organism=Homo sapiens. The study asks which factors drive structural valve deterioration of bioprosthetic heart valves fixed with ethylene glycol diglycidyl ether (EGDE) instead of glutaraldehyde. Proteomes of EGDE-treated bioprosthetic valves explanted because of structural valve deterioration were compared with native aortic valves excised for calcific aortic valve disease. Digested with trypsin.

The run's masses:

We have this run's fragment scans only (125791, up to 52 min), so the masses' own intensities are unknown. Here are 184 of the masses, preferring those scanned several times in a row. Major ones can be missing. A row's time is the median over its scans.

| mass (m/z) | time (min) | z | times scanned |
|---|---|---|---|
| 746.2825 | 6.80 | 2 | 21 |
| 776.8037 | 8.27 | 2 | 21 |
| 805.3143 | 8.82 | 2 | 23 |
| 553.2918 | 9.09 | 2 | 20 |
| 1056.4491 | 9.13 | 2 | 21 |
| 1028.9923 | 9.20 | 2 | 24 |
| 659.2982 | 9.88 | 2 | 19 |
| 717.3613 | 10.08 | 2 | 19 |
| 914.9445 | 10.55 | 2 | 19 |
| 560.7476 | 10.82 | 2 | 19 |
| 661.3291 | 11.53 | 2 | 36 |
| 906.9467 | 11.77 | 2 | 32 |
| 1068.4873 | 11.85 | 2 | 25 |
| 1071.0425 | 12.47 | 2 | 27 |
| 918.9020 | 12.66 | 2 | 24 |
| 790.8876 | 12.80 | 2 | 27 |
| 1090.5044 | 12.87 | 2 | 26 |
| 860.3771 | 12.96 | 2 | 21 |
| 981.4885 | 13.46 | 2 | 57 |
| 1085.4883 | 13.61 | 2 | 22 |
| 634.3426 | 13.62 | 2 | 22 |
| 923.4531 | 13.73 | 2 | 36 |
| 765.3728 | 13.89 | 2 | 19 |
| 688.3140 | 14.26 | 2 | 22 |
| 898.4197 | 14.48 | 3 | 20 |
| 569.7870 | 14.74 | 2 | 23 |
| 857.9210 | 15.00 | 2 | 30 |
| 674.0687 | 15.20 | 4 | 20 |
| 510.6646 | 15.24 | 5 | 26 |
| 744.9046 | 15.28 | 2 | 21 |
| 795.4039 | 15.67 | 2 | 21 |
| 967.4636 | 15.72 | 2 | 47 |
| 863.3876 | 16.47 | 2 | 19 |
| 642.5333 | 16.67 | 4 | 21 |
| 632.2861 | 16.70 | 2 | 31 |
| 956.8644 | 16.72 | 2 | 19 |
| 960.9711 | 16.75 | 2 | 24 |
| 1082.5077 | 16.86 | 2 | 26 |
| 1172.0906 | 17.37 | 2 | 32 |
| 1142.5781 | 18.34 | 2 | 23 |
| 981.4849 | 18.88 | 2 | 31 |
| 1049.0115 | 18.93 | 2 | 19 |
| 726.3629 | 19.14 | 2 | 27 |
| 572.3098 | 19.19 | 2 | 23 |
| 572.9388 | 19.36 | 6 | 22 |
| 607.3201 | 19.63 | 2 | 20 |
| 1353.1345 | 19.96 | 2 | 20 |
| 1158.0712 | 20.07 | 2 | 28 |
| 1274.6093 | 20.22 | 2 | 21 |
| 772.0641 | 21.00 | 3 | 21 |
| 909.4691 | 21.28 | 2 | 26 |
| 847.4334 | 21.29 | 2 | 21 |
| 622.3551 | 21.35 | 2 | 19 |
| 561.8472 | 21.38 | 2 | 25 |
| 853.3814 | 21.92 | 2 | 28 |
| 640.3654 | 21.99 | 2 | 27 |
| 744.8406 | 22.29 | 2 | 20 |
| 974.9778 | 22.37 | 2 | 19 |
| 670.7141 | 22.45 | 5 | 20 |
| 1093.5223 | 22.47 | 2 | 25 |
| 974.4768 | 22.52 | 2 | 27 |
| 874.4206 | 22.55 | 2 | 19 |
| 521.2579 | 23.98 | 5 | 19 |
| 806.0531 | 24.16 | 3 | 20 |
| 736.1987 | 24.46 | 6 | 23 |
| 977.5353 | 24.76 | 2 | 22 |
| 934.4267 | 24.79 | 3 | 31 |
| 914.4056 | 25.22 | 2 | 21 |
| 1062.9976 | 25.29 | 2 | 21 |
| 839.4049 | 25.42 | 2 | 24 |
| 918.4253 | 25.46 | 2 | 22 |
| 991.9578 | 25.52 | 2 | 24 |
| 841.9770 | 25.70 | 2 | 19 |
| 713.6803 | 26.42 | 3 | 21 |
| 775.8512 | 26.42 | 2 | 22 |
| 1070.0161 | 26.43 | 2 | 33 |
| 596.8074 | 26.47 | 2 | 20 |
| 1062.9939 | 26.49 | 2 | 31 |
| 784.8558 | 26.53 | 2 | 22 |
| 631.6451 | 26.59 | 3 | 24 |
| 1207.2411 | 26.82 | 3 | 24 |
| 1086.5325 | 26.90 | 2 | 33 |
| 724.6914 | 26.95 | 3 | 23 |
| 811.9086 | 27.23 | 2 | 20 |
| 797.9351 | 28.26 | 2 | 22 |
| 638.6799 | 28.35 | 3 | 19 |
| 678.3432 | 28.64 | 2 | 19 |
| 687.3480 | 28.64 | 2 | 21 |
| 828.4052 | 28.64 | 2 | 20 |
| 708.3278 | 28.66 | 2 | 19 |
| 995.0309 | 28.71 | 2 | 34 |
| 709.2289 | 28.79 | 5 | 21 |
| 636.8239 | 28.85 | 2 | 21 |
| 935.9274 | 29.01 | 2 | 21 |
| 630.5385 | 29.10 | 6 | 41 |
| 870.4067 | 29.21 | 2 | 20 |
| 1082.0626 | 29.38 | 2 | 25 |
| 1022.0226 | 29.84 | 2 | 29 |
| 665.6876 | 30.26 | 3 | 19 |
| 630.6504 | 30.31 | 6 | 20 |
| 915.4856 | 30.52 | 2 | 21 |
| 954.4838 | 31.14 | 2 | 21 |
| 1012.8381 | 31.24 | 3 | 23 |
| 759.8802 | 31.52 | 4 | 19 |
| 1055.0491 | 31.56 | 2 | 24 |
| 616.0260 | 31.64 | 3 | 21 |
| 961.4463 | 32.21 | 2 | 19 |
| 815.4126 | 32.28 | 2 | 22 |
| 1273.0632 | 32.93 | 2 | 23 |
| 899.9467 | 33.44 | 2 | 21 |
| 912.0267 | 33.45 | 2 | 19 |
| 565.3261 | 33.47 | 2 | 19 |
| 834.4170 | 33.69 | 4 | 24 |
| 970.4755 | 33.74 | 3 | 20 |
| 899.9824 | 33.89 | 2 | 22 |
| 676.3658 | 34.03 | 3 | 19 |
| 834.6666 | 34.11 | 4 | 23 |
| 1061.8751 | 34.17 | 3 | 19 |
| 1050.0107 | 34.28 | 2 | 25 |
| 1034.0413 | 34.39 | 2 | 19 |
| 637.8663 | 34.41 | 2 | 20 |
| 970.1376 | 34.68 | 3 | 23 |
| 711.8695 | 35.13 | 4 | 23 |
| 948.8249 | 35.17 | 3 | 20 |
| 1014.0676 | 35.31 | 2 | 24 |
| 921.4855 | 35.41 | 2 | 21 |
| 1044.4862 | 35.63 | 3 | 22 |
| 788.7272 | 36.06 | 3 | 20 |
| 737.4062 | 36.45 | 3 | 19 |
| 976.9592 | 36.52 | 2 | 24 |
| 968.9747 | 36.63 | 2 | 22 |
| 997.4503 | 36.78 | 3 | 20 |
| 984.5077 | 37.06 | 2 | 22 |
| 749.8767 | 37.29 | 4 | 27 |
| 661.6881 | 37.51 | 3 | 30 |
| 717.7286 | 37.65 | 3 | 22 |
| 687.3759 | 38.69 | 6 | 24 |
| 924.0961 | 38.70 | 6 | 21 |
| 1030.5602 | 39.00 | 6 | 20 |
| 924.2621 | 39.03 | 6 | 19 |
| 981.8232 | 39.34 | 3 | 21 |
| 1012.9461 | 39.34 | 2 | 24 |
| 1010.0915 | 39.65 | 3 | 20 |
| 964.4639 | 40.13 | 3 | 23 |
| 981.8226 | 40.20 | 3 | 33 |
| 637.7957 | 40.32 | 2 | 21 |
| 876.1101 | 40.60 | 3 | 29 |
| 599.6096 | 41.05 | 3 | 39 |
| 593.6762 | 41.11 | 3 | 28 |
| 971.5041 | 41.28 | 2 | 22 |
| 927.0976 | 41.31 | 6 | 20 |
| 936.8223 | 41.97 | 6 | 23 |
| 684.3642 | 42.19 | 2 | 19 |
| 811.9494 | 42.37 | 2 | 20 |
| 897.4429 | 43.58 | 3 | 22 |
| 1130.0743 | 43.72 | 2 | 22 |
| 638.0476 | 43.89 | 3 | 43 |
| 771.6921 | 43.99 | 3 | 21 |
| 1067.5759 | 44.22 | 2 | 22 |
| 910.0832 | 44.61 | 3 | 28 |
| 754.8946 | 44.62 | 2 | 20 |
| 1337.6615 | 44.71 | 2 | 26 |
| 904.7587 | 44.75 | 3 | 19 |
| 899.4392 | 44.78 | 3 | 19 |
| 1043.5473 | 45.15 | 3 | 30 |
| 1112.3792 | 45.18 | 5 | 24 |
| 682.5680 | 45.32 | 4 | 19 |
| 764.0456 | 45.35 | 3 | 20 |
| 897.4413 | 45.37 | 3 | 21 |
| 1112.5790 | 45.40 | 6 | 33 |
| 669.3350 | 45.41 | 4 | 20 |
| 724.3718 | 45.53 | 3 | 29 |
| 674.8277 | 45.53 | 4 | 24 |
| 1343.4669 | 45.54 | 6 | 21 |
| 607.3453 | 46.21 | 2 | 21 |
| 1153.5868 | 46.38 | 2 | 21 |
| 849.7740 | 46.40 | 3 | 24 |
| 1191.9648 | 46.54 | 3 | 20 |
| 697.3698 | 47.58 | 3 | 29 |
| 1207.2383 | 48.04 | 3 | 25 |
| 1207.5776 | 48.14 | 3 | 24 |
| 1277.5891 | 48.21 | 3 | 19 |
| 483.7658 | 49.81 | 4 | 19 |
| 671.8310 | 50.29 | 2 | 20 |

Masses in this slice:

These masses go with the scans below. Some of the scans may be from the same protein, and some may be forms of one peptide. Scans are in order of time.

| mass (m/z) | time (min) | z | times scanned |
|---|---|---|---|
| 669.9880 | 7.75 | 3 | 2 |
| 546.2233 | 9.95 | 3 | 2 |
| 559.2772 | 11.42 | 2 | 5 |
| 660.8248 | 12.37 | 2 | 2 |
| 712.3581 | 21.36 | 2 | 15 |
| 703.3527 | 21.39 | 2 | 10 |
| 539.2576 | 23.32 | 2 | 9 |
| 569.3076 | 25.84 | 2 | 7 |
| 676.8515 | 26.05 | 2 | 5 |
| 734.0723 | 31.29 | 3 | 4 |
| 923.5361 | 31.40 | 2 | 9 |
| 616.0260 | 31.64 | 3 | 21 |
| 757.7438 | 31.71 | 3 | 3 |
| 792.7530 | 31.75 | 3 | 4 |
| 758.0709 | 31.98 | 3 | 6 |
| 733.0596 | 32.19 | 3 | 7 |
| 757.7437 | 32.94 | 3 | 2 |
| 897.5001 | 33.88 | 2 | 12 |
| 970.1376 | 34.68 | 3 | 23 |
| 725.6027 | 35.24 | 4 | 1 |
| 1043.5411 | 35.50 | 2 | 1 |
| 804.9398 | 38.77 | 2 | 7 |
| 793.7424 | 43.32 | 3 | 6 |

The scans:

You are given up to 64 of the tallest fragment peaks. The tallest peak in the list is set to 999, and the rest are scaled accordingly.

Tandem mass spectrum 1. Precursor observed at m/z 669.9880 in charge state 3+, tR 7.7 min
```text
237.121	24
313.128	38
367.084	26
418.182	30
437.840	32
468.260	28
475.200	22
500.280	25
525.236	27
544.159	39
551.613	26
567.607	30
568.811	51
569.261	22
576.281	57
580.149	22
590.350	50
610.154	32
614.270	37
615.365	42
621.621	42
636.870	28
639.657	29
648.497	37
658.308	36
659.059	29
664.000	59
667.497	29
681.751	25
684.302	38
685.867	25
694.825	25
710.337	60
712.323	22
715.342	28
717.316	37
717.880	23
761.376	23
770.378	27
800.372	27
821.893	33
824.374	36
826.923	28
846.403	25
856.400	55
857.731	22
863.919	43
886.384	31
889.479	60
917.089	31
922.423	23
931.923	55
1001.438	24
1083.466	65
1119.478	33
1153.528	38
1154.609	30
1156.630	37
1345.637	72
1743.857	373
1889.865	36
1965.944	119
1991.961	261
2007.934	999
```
Candidate: TYTC(+57.02)NVDHKPSN(+0.98)TKVDK
Chance of being right: 0.25
Close rivals: none close
Annotated peaks: 2007.934 -> p+, 1743.857 -> y15+, 889.479 -> y8+, 568.811 -> y10-H2O++, 590.350 -> y5+, 863.919 -> y15-NH3++, 824.374 -> b14++, 1889.865 -> y16-NH3+, 821.893 -> y14++, 1119.478 -> b9+, 1154.609 -> y10+, 500.280 -> y9-H2O++, 237.121 -> a2+, 922.423 -> b16-H2O++, 475.200 -> int(TC(+57.02)NV)

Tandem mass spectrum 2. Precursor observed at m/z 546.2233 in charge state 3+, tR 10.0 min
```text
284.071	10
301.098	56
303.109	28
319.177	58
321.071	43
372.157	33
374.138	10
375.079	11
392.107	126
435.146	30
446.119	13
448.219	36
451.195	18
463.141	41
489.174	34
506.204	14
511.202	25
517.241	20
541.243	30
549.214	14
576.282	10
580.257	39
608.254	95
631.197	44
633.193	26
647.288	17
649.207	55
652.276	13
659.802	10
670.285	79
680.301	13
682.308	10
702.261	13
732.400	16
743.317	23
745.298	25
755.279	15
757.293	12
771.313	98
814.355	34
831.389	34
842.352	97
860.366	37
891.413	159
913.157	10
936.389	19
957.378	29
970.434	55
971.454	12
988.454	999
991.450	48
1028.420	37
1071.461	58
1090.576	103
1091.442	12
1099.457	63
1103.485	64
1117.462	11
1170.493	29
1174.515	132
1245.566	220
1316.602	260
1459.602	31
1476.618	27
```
Candidate: none found

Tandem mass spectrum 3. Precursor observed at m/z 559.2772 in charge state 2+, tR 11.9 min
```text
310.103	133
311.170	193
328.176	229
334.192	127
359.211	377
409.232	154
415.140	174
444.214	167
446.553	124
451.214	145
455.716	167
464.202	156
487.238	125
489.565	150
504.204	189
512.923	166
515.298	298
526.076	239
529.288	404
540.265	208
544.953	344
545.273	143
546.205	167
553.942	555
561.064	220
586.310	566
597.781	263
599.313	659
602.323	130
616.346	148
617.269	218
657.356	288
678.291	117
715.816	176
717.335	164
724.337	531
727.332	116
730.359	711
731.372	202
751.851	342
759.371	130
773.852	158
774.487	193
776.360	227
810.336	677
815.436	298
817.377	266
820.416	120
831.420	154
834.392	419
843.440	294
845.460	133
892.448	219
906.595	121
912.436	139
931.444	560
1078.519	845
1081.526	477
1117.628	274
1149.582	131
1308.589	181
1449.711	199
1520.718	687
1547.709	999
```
Candidate: no reliable match

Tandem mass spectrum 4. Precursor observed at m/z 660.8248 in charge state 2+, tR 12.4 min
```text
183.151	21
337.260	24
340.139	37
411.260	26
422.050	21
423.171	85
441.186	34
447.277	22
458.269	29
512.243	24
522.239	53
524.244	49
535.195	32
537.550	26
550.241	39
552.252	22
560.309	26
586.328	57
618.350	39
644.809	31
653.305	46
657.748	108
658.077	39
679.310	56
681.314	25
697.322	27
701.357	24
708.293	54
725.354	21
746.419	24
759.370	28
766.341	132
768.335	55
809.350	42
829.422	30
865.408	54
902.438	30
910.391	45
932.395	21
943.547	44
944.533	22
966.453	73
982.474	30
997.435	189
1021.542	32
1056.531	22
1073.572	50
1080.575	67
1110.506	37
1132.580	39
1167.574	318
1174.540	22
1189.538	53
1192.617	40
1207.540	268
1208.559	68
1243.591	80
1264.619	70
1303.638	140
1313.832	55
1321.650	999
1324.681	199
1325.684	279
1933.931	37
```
Candidate: LPLSTTSNEAC(+57.02)K
Chance of being right: 0.99
Close rivals: none close
Annotated peaks: 1207.540 -> y11+, 997.435 -> y9+, 708.293 -> y6+, 1189.538 -> y11-H2O+, 910.391 -> y8+, 809.350 -> y7+, 1110.506 -> y10+, 411.260 -> b4+, 1174.540 -> b11+, 183.151 -> a2+

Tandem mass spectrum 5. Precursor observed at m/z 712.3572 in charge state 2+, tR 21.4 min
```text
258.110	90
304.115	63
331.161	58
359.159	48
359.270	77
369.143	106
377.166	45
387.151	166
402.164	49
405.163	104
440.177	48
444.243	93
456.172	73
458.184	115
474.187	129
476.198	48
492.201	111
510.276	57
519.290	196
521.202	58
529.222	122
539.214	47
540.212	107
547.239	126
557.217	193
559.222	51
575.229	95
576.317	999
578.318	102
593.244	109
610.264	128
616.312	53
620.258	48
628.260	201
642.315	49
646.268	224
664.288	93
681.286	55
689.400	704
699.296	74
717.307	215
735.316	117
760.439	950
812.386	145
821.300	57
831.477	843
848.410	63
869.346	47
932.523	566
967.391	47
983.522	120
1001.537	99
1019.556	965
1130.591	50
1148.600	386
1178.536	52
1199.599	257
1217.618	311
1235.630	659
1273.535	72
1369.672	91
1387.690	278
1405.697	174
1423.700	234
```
Candidate: STSESTAALGC(+57.02)LVK
Chance of being right: 0.99
Close rivals: none close
Annotated peaks: 576.317 -> y5+, 1019.556 -> y10+, 760.439 -> y7+, 831.477 -> y8+, 689.400 -> y6+, 1235.630 -> y12+, 932.523 -> y9+, 1148.600 -> y11+, 1217.618 -> y12-H2O+, 646.268 -> b7-H2O+, 717.307 -> b8-H2O+, 519.290 -> y4+, 387.151 -> b4-H2O+, 474.187 -> b5-H2O+, 735.316 -> b8+, 492.201 -> b5+, 593.244 -> b6+, 405.163 -> b4+, 1001.537 -> y10-H2O+, 575.229 -> b6-H2O+, 664.288 -> b7+, 258.110 -> b3-H2O+, 359.270 -> y3+, 304.115 -> int(SES), 848.410 -> b9+, 331.161 -> int(STAA), 510.276 -> y10++, 1178.536 -> b12+, 1130.591 -> y11-H2O+, 377.166 -> a4+

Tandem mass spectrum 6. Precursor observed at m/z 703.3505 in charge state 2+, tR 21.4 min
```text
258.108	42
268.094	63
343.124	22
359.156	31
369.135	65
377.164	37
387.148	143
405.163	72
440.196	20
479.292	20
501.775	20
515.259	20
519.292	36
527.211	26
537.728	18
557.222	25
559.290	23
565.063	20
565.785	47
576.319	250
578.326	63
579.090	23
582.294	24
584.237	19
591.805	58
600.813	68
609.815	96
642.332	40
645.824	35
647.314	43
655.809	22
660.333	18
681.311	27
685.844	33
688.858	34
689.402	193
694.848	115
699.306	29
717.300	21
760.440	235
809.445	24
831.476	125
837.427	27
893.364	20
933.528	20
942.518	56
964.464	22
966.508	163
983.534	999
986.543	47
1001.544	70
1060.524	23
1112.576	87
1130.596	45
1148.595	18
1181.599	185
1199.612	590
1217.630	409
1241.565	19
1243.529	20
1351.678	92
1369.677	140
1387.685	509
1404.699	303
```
Candidate: STSEST(-18.01)AALGC(+57.02)LVK
Chance of being right: 0.50
Close rivals: STSES(-18.01)TAALGC(+57.02)LVK, 0.40
These differ only in where the modification sits.
Annotated peaks (best match): 983.534 -> y10-H2O+, 1199.612 -> y12-H2O+, 1217.630 -> y12+, 576.319 -> y5+, 760.440 -> y7+, 689.402 -> y6+, 387.148 -> b4-H2O+, 831.476 -> y8+, 694.848 -> p-NH3++, 1112.576 -> y11-H2O+, 405.163 -> b4+, 1001.544 -> y10+, 1130.596 -> y11+, 258.108 -> b3-H2O+, 377.164 -> a4+, 519.292 -> y4+, 557.222 -> b6-H2O+, 559.290 -> y5-NH3+, 717.300 -> b8+

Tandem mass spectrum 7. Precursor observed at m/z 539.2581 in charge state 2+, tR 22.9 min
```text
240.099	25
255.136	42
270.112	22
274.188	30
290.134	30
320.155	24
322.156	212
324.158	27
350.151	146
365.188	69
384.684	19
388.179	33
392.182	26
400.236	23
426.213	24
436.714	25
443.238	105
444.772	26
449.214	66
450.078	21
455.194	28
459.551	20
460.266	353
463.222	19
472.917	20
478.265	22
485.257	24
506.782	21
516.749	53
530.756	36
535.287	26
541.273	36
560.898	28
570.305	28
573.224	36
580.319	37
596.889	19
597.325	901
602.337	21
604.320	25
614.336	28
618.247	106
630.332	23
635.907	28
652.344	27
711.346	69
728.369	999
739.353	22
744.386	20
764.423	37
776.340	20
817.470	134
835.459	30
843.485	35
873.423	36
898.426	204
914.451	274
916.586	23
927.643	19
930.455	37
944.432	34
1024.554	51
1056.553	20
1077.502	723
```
Candidate: YWMHWVR
Chance of being right: 0.98
Close rivals: none close
Annotated peaks: 728.369 -> y5+, 597.325 -> y4+, 460.266 -> y3+, 914.451 -> y6+, 322.156 -> a2+, 350.151 -> b2+, 618.247 -> b4+, 443.238 -> y3-NH3+, 711.346 -> y5-NH3+, 449.214 -> y6-NH3++, 274.188 -> y2+

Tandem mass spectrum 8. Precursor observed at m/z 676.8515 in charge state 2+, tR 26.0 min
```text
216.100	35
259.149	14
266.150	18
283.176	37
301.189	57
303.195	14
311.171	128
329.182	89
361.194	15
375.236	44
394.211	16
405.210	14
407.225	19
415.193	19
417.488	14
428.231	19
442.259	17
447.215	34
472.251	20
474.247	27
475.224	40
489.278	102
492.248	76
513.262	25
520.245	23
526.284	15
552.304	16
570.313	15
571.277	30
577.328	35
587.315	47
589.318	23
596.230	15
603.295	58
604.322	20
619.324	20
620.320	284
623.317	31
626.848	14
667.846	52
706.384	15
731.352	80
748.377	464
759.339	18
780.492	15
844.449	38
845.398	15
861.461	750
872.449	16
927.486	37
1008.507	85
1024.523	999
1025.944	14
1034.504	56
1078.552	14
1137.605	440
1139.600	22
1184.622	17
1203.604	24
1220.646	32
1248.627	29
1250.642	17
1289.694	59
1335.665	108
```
Candidate: NTLYLQMNSLR
Chance of being right: 0.99
Close rivals: none close
Annotated peaks: 1024.523 -> y8+, 861.461 -> y7+, 748.377 -> y6+, 1137.605 -> y9+, 620.320 -> y5+, 311.171 -> b3-H2O+, 489.278 -> y4+, 329.182 -> b3+, 731.352 -> y6-NH3+, 492.248 -> b4+, 603.295 -> y5-NH3+, 301.189 -> a3+, 667.846 -> p-H2O++, 587.315 -> b5-H2O+, 375.236 -> y3+, 475.224 -> b4-NH3+, 216.100 -> b2+, 1220.646 -> y10-H2O+, 472.251 -> y4-NH3+, 405.210 -> int(YLQ)

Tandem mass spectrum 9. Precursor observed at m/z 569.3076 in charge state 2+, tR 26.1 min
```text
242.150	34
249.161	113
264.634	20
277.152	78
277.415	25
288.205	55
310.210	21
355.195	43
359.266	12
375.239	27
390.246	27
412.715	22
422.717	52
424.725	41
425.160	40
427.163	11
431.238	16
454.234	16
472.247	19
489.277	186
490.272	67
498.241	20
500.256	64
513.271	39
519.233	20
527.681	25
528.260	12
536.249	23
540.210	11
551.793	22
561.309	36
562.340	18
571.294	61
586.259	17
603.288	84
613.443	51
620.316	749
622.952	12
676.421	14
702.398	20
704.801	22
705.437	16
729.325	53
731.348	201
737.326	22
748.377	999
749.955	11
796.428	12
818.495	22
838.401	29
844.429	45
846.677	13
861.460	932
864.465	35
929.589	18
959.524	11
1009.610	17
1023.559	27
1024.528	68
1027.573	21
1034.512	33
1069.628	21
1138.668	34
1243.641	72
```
Relative to scan 8, the neutral mass is about 215.09 Da lighter. Recurring here: that scan's y3+, y4+, y5+, y6+, y7+ and y8+. Moved by the same mass: scan 8's b4+ to 277.152 (b2+ here).
Candidate: LYLQMNSLR
Chance of being right: 0.99
Close rivals: none close
Annotated peaks: 748.377 -> y6+, 861.460 -> y7+, 620.316 -> y5+, 731.348 -> y6-NH3+, 489.277 -> y4+, 249.161 -> a2+, 603.288 -> y5-NH3+, 277.152 -> b2+, 1024.528 -> y8+, 288.205 -> y2+, 422.717 -> y7-NH3++, 844.429 -> y7-NH3+, 242.150 -> int(LQ), 375.239 -> y3+, 390.246 -> b3+, 472.247 -> y4-NH3+, 431.238 -> y7++

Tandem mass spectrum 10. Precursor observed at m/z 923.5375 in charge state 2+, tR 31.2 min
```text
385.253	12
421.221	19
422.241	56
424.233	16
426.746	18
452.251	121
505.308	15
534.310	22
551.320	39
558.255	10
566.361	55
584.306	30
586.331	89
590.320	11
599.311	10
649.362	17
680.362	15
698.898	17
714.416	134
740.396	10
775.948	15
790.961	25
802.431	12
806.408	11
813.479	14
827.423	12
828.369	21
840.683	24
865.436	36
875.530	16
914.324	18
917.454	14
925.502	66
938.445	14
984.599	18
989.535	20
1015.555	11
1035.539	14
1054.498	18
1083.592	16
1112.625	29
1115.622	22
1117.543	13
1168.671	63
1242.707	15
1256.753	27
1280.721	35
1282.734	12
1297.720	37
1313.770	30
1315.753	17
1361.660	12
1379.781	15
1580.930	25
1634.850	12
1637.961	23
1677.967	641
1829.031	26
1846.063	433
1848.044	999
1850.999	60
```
Candidate: not identified

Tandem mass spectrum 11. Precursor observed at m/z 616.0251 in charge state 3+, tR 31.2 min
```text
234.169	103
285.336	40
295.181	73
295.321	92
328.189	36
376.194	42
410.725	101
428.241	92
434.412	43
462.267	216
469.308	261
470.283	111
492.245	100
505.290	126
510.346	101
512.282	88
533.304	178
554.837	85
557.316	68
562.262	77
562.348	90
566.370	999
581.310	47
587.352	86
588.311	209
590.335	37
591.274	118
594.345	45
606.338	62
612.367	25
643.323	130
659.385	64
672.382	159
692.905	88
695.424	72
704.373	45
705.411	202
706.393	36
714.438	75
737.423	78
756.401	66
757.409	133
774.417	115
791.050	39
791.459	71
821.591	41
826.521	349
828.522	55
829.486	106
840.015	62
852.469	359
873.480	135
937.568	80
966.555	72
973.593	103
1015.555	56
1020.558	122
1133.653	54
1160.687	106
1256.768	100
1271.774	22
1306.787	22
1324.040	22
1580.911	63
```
Candidate: PAPPVAGPSVFLFPPKPK
Chance of being right: 0.99
Close rivals: none close
Annotated peaks: 566.370 -> y5+, 826.521 -> y7+, 469.308 -> y4+, 462.267 -> b5+, 533.304 -> b6+, 873.480 -> b10+, 1020.558 -> b11+, 774.417 -> b9+, 973.593 -> y8+, 692.905 -> y13++, 756.401 -> b9-H2O+, 1580.911 -> y15+, 1133.653 -> b12+, 590.335 -> b7+

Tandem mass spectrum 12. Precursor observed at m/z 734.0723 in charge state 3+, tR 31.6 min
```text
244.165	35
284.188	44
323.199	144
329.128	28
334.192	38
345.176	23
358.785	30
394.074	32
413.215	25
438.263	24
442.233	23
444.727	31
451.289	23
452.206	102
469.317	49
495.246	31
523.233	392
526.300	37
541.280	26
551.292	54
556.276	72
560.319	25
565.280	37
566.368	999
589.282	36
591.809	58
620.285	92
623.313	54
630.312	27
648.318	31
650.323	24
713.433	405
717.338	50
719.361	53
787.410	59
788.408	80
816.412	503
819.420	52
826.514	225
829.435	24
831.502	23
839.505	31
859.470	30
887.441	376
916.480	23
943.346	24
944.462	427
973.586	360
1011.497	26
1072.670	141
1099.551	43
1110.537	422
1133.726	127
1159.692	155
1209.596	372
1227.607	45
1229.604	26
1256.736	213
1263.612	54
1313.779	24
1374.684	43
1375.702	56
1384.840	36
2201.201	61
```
Compared with scan 11, this peptide measures about 354.14 Da heavier. Shared peaks include scan 11's y4+, y5+, y7+ and y8+. Shifted by that mass: that scan's b5+ to 816.412 (b8+ here), b6+ to 887.441 (b9+ here), b7+ to 944.462 (b10+ here), b10+ to 1227.607 (b13+ here), b11+ to 1374.684 (b14+ here).
Candidate: PPC(+57.02)PAPPVAGPSVFLFPPKPK
Chance of being right: 0.99
Close rivals: none close
Annotated peaks: 566.368 -> y5+, 816.412 -> b8+, 944.462 -> b10+, 1110.537 -> b12-H2O+, 713.433 -> y6+, 523.233 -> b5+, 887.441 -> b9+, 1209.596 -> b13-H2O+, 973.586 -> y8+, 826.514 -> y7+, 1256.736 -> y11+, 1159.692 -> y10+, 1072.670 -> y9+, 620.285 -> b6+, 788.408 -> a8+, 717.338 -> b7+, 469.317 -> y4+, 1227.607 -> b13+, 1374.684 -> b14+, 244.165 -> y2+, 839.505 -> y16++, 329.128 -> int(C(+57.02)PA), 1313.779 -> y12+

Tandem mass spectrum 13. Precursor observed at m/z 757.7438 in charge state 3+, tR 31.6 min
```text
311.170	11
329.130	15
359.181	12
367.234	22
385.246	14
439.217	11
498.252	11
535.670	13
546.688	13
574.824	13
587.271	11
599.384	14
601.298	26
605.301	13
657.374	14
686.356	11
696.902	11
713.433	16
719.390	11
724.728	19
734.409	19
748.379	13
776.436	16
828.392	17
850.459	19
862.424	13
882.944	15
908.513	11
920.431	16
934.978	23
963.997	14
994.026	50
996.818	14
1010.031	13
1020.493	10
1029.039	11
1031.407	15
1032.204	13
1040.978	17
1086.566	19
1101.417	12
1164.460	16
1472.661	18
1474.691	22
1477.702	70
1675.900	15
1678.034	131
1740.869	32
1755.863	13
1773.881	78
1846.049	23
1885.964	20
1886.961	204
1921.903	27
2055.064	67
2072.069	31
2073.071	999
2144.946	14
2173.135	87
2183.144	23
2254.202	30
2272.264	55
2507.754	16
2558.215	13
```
Candidate: VVSVLTVVHQDWLNGK(+57.02)EYK
Chance of being right: 0.20
Close rivals: VVSVLTVVHQD(+57.02)WLNGKEYK, 0.10; VVSVLTVVH(+57.02)QDWLNGKEYK, 0.05
These differ only in where the modification sits.
Annotated peaks (best match): 2073.071 -> y17+, 1886.961 -> y15+, 1773.881 -> y14+, 2055.064 -> y17-H2O+, 934.978 -> y15-H2O++, 367.234 -> b4-H2O+, 1474.691 -> y11+, 1086.566 -> y18++, 599.384 -> b6+, 385.246 -> b4+, 605.301 -> y9++, 1755.863 -> y14-H2O+, 439.217 -> y3+

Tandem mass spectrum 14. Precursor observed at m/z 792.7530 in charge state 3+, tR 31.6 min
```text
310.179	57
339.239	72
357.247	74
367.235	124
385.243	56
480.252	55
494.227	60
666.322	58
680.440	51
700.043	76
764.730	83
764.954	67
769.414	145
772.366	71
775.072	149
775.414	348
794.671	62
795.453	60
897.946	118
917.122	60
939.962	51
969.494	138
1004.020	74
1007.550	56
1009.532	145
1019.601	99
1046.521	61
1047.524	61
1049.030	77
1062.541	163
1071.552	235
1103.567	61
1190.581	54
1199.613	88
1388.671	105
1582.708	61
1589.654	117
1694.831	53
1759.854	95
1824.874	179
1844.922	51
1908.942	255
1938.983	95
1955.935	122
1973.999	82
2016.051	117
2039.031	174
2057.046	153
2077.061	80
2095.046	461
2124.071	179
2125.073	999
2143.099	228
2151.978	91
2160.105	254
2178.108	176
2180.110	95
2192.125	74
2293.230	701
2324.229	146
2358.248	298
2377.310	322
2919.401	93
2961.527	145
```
Candidate: VVSVLTVVHQDWLNGK(+162.05)EYK
Chance of being right: 0.30
Close rivals: none close
Annotated peaks: 2160.105 -> y17-H2O+, 2178.108 -> y17+, 367.235 -> b4-H2O+, 1759.854 -> y13-H2O+, 1199.613 -> y8+, 1973.999 -> y15-H2O+, 357.247 -> a4+, 310.179 -> y2+, 385.243 -> b4+, 939.962 -> y14++, 680.440 -> b7-H2O+

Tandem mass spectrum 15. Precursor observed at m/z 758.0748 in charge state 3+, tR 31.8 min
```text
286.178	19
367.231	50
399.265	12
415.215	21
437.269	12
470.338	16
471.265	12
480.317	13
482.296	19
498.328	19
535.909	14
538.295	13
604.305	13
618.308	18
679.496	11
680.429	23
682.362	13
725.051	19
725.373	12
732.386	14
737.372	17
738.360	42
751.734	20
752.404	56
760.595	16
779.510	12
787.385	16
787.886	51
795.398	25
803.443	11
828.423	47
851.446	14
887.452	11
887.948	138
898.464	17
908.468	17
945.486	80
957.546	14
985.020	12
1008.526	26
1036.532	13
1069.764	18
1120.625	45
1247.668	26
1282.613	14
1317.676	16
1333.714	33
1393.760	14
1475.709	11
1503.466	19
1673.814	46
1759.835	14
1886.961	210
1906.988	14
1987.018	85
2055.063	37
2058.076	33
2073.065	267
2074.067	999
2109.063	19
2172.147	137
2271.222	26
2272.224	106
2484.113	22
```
Candidate: VVSVLTVVHQDWLNGK(+58.01)EYK
Chance of being right: 0.30
Close rivals: none close
Annotated peaks: 2074.067 -> y17+, 887.948 -> y14++, 1987.018 -> y16+, 752.404 -> p-NH3+++, 787.886 -> y12++, 367.231 -> b4-H2O+, 828.423 -> y13-H2O++, 1673.814 -> y13+, 738.360 -> y11++, 680.429 -> b7-H2O+, 725.051 -> y18+++, 2109.063 -> b18-NH3+, 286.178 -> b3+, 498.328 -> b5+, 470.338 -> a5+, 480.317 -> b5-H2O+, 682.362 -> b12++, 985.020 -> y16-H2O++, 779.510 -> b8-H2O+, 1475.709 -> y11+

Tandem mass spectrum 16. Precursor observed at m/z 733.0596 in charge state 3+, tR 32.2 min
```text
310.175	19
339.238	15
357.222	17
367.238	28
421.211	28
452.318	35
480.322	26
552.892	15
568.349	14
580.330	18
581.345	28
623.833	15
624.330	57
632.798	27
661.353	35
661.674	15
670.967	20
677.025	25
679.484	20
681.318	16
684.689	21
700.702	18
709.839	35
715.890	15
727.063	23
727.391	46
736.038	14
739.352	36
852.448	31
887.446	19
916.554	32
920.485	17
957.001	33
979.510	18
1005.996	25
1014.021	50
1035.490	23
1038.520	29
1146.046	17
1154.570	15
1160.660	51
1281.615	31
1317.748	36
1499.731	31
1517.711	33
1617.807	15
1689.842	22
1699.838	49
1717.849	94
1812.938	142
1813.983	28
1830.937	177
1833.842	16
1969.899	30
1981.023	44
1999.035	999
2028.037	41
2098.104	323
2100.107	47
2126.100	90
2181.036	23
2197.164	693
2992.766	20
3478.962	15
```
Candidate: VVSVLTVVHQDWLN(-17.03)GKEYK
Chance of being right: 0.20
Close rivals: VVSVLTVVHQ(-17.03)DWLNGKEYK, 0.15
These differ only in where the modification sits.
Annotated peaks (best match): 1999.035 -> y17+, 2197.164 -> p+, 2098.104 -> y18+, 1812.938 -> y15+, 624.330 -> y5+, 1699.838 -> y14+, 727.391 -> p-NH3+++, 1981.023 -> y17-H2O+, 916.554 -> b9-H2O+, 1499.731 -> y12+, 421.211 -> y3-H2O+, 367.238 -> b4-H2O+, 480.322 -> b5-H2O+, 727.063 -> p-H2O+++, 310.175 -> y2+, 580.330 -> b11-H2O++

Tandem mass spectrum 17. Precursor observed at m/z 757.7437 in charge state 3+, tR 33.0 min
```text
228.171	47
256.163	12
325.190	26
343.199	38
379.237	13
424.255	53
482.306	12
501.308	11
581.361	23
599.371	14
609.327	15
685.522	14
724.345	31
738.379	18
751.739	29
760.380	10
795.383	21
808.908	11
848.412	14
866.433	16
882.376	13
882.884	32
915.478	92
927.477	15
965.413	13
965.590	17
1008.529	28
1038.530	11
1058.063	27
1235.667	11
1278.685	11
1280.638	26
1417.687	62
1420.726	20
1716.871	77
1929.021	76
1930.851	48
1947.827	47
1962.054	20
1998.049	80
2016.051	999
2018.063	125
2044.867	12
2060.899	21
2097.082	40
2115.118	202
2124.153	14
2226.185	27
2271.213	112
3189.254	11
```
Candidate: (+57.02)-VVSVLTVVHQDWLNGKEYK
Chance of being right: 0.85
Close rivals: none close
Annotated peaks: 2016.051 -> y17+, 2115.118 -> y18+, 2271.213 -> p+, 915.478 -> y15++, 1998.049 -> y17-H2O+, 1716.871 -> y14+, 1929.021 -> y16+, 1417.687 -> y11+, 424.255 -> b4-H2O+, 228.171 -> a2+, 343.199 -> b3+, 751.739 -> p-H2O+++, 1008.529 -> y17++, 1058.063 -> y18++, 1280.638 -> y10+, 325.190 -> b3-H2O+, 1962.054 -> b17+, 738.379 -> y6+, 609.327 -> b11-NH3++, 256.163 -> b2+

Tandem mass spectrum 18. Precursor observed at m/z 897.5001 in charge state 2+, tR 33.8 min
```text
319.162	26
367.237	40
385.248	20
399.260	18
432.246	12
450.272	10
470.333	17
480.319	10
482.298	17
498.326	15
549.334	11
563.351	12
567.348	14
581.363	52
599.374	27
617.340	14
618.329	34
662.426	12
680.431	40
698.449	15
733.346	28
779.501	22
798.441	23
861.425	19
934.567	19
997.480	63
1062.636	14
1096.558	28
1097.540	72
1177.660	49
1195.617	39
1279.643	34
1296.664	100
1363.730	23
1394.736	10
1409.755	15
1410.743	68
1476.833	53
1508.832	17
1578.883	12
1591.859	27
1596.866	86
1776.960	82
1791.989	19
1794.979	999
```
Candidate: VVSVLTVVHQDWLNGK
Chance of being right: 0.99
Close rivals: none close
Annotated peaks: 1296.664 -> y11+, 997.480 -> y8+, 1476.833 -> b13+, 581.363 -> b6-H2O+, 1177.660 -> b11+, 680.431 -> b7-H2O+, 367.237 -> b4-H2O+, 1195.617 -> y10+, 1279.643 -> y11-NH3+, 1096.558 -> y9+, 599.374 -> b6+, 1363.730 -> b12+, 798.441 -> y14++, 779.501 -> b8-H2O+, 385.248 -> b4+, 934.567 -> b9+, 399.260 -> int(VSVL), 470.333 -> a5+, 1508.832 -> y13+, 498.326 -> b5+, 1409.755 -> y12+, 698.449 -> b7+, 617.340 -> y5+, 1062.636 -> b10+, 480.319 -> b5-H2O+

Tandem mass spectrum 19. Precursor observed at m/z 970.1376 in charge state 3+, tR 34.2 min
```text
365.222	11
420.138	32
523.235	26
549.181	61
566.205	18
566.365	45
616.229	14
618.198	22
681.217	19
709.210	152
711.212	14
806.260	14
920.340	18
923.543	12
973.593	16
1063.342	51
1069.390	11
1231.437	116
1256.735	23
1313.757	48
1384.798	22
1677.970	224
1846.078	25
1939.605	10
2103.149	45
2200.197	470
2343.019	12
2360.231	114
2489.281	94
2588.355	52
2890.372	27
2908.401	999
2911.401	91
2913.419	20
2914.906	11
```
Compared with scan 12, this peptide measures about 708.20 Da heavier. Recurring here: that scan's y5+, y8+, y11+ and y12+. Moved by the same mass: scan 12's b5+ to 1231.437 (b10+ here).
Candidate: C(+57.02)C(+57.02)VEC(+57.02)PPC(+57.02)PAPPVAGPSVFLFPPKPK
Chance of being right: 0.90
Close rivals: none close
Annotated peaks: 2908.401 -> p+, 2200.197 -> y21+, 1677.970 -> y16+, 709.210 -> b5+, 1231.437 -> b10+, 2360.231 -> y22+, 2489.281 -> y23+, 549.181 -> b4+, 2588.355 -> y24+, 1063.342 -> b8+, 1313.757 -> y12+, 566.365 -> y5+, 2103.149 -> y20+, 420.138 -> b3+, 523.235 -> int(PPC(+57.02)PA), 1846.078 -> y18+, 1256.735 -> y11+, 1384.798 -> y13+, 681.217 -> a5+, 973.593 -> y8+, 806.260 -> b6+, 2343.019 -> b21+, 923.543 -> y18++

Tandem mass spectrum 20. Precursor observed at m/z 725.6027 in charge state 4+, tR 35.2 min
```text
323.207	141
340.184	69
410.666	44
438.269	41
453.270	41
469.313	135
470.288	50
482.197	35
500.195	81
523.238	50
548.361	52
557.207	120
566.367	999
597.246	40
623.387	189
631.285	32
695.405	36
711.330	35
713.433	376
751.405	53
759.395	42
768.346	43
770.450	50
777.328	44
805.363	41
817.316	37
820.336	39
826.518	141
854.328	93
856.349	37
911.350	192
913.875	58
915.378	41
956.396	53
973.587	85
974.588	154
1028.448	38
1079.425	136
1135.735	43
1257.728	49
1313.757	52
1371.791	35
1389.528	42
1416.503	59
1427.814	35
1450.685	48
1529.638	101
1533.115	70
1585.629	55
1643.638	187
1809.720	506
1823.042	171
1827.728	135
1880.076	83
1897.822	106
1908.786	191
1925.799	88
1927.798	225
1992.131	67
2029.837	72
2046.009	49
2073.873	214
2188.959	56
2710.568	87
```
Candidate: C(+47.98)C(+57.02)VEC(+57.02)PPC(+57.02)PAPPVAGPSVFLFPPKPK
Chance of being right: 0.35
Close rivals: none close
Annotated peaks: 566.367 -> y5+, 1809.720 -> b17-H2O+, 713.433 -> y6+, 2073.873 -> b19+, 1908.786 -> b18-H2O+, 1643.638 -> b15+, 826.518 -> y7+, 323.207 -> int(PPK), 1827.728 -> b17+, 469.313 -> y4+, 973.587 -> y8+, 1416.503 -> b12+, 1313.757 -> y12+

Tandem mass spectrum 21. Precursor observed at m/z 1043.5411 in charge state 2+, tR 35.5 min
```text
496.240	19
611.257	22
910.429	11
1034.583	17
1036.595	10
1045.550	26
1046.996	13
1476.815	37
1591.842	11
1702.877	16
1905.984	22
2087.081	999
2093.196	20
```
Candidate: VVSVLTVVHQDWLNGKEY
Chance of being right: 0.60
Close rivals: none close
Annotated peaks: 1476.815 -> b13+, 496.240 -> y4+

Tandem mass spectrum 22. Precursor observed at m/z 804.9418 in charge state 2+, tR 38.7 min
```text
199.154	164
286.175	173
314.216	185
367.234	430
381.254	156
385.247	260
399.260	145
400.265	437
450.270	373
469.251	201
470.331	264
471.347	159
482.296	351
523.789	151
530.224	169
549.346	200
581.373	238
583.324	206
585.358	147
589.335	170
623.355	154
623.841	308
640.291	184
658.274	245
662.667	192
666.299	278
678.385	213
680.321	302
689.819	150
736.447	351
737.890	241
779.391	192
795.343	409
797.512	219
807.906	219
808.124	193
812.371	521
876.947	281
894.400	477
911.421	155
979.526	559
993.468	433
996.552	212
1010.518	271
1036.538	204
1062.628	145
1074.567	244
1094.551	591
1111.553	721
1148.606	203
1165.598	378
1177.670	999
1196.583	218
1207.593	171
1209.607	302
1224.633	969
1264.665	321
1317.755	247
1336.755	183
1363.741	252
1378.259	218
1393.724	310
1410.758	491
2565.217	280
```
Relative to scan 18, the neutral mass is about 185.12 Da lighter. Shared peaks include that scan's b4+, b10+, b11+ and b12+. Shifted by that mass: that scan's y8+ to 812.371 (y6+ here), y9+ to 911.421 (y7+ here), y10+ to 1010.518 (y8+ here), y11+ to 1111.553 (y9+ here), y12+ to 1224.633 (y10+ here).
Candidate: VVSVLTVVHQDWLN
Chance of being right: 0.99
Close rivals: none close
Annotated peaks: 1177.670 -> b11+, 1224.633 -> y10+, 1111.553 -> y9+, 812.371 -> y6+, 1410.758 -> y12+, 894.400 -> y7-NH3+, 993.468 -> y8-NH3+, 367.234 -> b4-H2O+, 795.343 -> y6-NH3+, 1393.724 -> y12-NH3+, 1010.518 -> y8+, 385.247 -> b4+, 1363.741 -> b12+, 658.274 -> y5-NH3+, 581.373 -> b6-H2O+, 797.512 -> b8+, 286.175 -> b3+, 1207.593 -> y10-NH3+, 589.335 -> b11++, 530.224 -> y4-NH3+, 911.421 -> y7+, 399.260 -> int(VSVL), 1062.628 -> b10+

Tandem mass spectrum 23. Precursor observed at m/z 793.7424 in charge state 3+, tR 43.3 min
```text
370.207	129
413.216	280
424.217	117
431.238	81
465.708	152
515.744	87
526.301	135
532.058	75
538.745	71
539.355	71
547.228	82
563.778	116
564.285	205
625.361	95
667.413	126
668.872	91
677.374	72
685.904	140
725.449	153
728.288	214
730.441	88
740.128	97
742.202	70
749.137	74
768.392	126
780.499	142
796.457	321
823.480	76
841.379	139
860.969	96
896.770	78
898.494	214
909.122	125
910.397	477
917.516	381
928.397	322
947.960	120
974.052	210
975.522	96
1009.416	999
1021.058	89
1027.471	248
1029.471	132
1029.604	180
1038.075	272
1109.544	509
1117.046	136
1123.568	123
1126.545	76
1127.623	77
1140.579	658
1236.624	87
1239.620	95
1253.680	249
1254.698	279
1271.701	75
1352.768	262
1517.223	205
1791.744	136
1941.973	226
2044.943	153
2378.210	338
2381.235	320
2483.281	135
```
Candidate: LYFC(+57.02)GLSDAVLKDGYFRNLK
Chance of being right: 0.90
Close rivals: none close
Annotated peaks: 1352.768 -> y11+, 1253.680 -> y10+, 1027.471 -> b9+, 898.494 -> y16++, 841.379 -> b7+, 1117.046 -> b19++, 1123.568 -> y9-NH3+, 424.217 -> b3+, 860.969 -> y15-H2O++, 1239.620 -> b11+, 1126.545 -> b10+

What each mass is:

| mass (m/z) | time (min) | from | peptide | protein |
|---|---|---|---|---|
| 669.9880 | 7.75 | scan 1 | TYTC(+57.02)NVDHKPSN(+0.98)TKVDK (only a guess) | IGHG2 (or a close relative), if the peptide is right |
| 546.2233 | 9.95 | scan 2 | not assigned | - |
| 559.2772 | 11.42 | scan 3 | not assigned | - |
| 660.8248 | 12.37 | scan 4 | LPLSTTSNEAC(+57.02)K | TTC38 |
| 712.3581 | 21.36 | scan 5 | STSESTAALGC(+57.02)LVK | IGHG2 (or a close relative) |
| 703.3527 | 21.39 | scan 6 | STSEST(-18.01)AALGC(+57.02)LVK (site uncertain) | IGHG2 (or a close relative) |
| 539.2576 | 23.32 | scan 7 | YWMHWVR | IGHV3-74 |
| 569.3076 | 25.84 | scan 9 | LYLQMNSLR | IGHV3-74 (or a close relative) |
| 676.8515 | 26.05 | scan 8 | NTLYLQMNSLR | IGHV3-74 (or a close relative) |
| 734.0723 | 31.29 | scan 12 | PPC(+57.02)PAPPVAGPSVFLFPPKPK | IGHG2 |
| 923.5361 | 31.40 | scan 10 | not assigned | - |
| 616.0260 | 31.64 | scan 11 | PAPPVAGPSVFLFPPKPK | IGHG2 |
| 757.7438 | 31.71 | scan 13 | VVSVLTVVHQDWLNGK(+57.02)EYK (only a guess) | IGHG2, if the peptide is right |
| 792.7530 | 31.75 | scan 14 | VVSVLTVVHQDWLNGK(+162.05)EYK (only a guess) | IGHG2, if the peptide is right |
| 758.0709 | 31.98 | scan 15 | VVSVLTVVHQDWLNGK(+58.01)EYK (only a guess) | IGHG2, if the peptide is right |
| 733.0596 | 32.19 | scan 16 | VVSVLTVVHQDWLN(-17.03)GKEYK (only a guess) | IGHG2, if the peptide is right |
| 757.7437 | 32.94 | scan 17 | (+57.02)-VVSVLTVVHQDWLNGKEYK | IGHG2 |
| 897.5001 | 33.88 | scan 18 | VVSVLTVVHQDWLNGK | IGHG2 |
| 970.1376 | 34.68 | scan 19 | C(+57.02)C(+57.02)VEC(+57.02)PPC(+57.02)PAPPVAGPSVFLFPPKPK | IGHG2 |
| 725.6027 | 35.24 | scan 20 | C(+47.98)C(+57.02)VEC(+57.02)PPC(+57.02)PAPPVAGPSVFLFPPKPK (only a guess) | IGHG2, if the peptide is right |
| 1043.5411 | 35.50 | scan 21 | VVSVLTVVHQDWLNGKEY (uncertain) | IGHG2, if the peptide is right |
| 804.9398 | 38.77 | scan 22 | VVSVLTVVHQDWLN | IGHG2 |
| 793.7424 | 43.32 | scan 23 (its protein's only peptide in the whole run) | LYFC(+57.02)GLSDAVLKDGYFRNLK | TLR5 (rests on one peptide) |

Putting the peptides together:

- Scans 5, 6, 11, 12, 17, 18, 19 and 22: 7 peptides of Immunoglobulin heavy constant gamma 2 (IGHG2, P01859). These scans cover residues 17-30, 102-127 and 181-199 of its 395 residues. 1 of the peptides could also come from a close relative. Scans 1, 13, 14, 15, 16, 20 and 21 may belong here too.
- Scans 7, 8 and 9: 3 peptides of Immunoglobulin heavy variable 3-74 (IGHV3-74, A0A0B4J1X5). These scans cover residues 51-57 and 96-106 of its 117 residues. 2 of the peptides could also come from a close relative.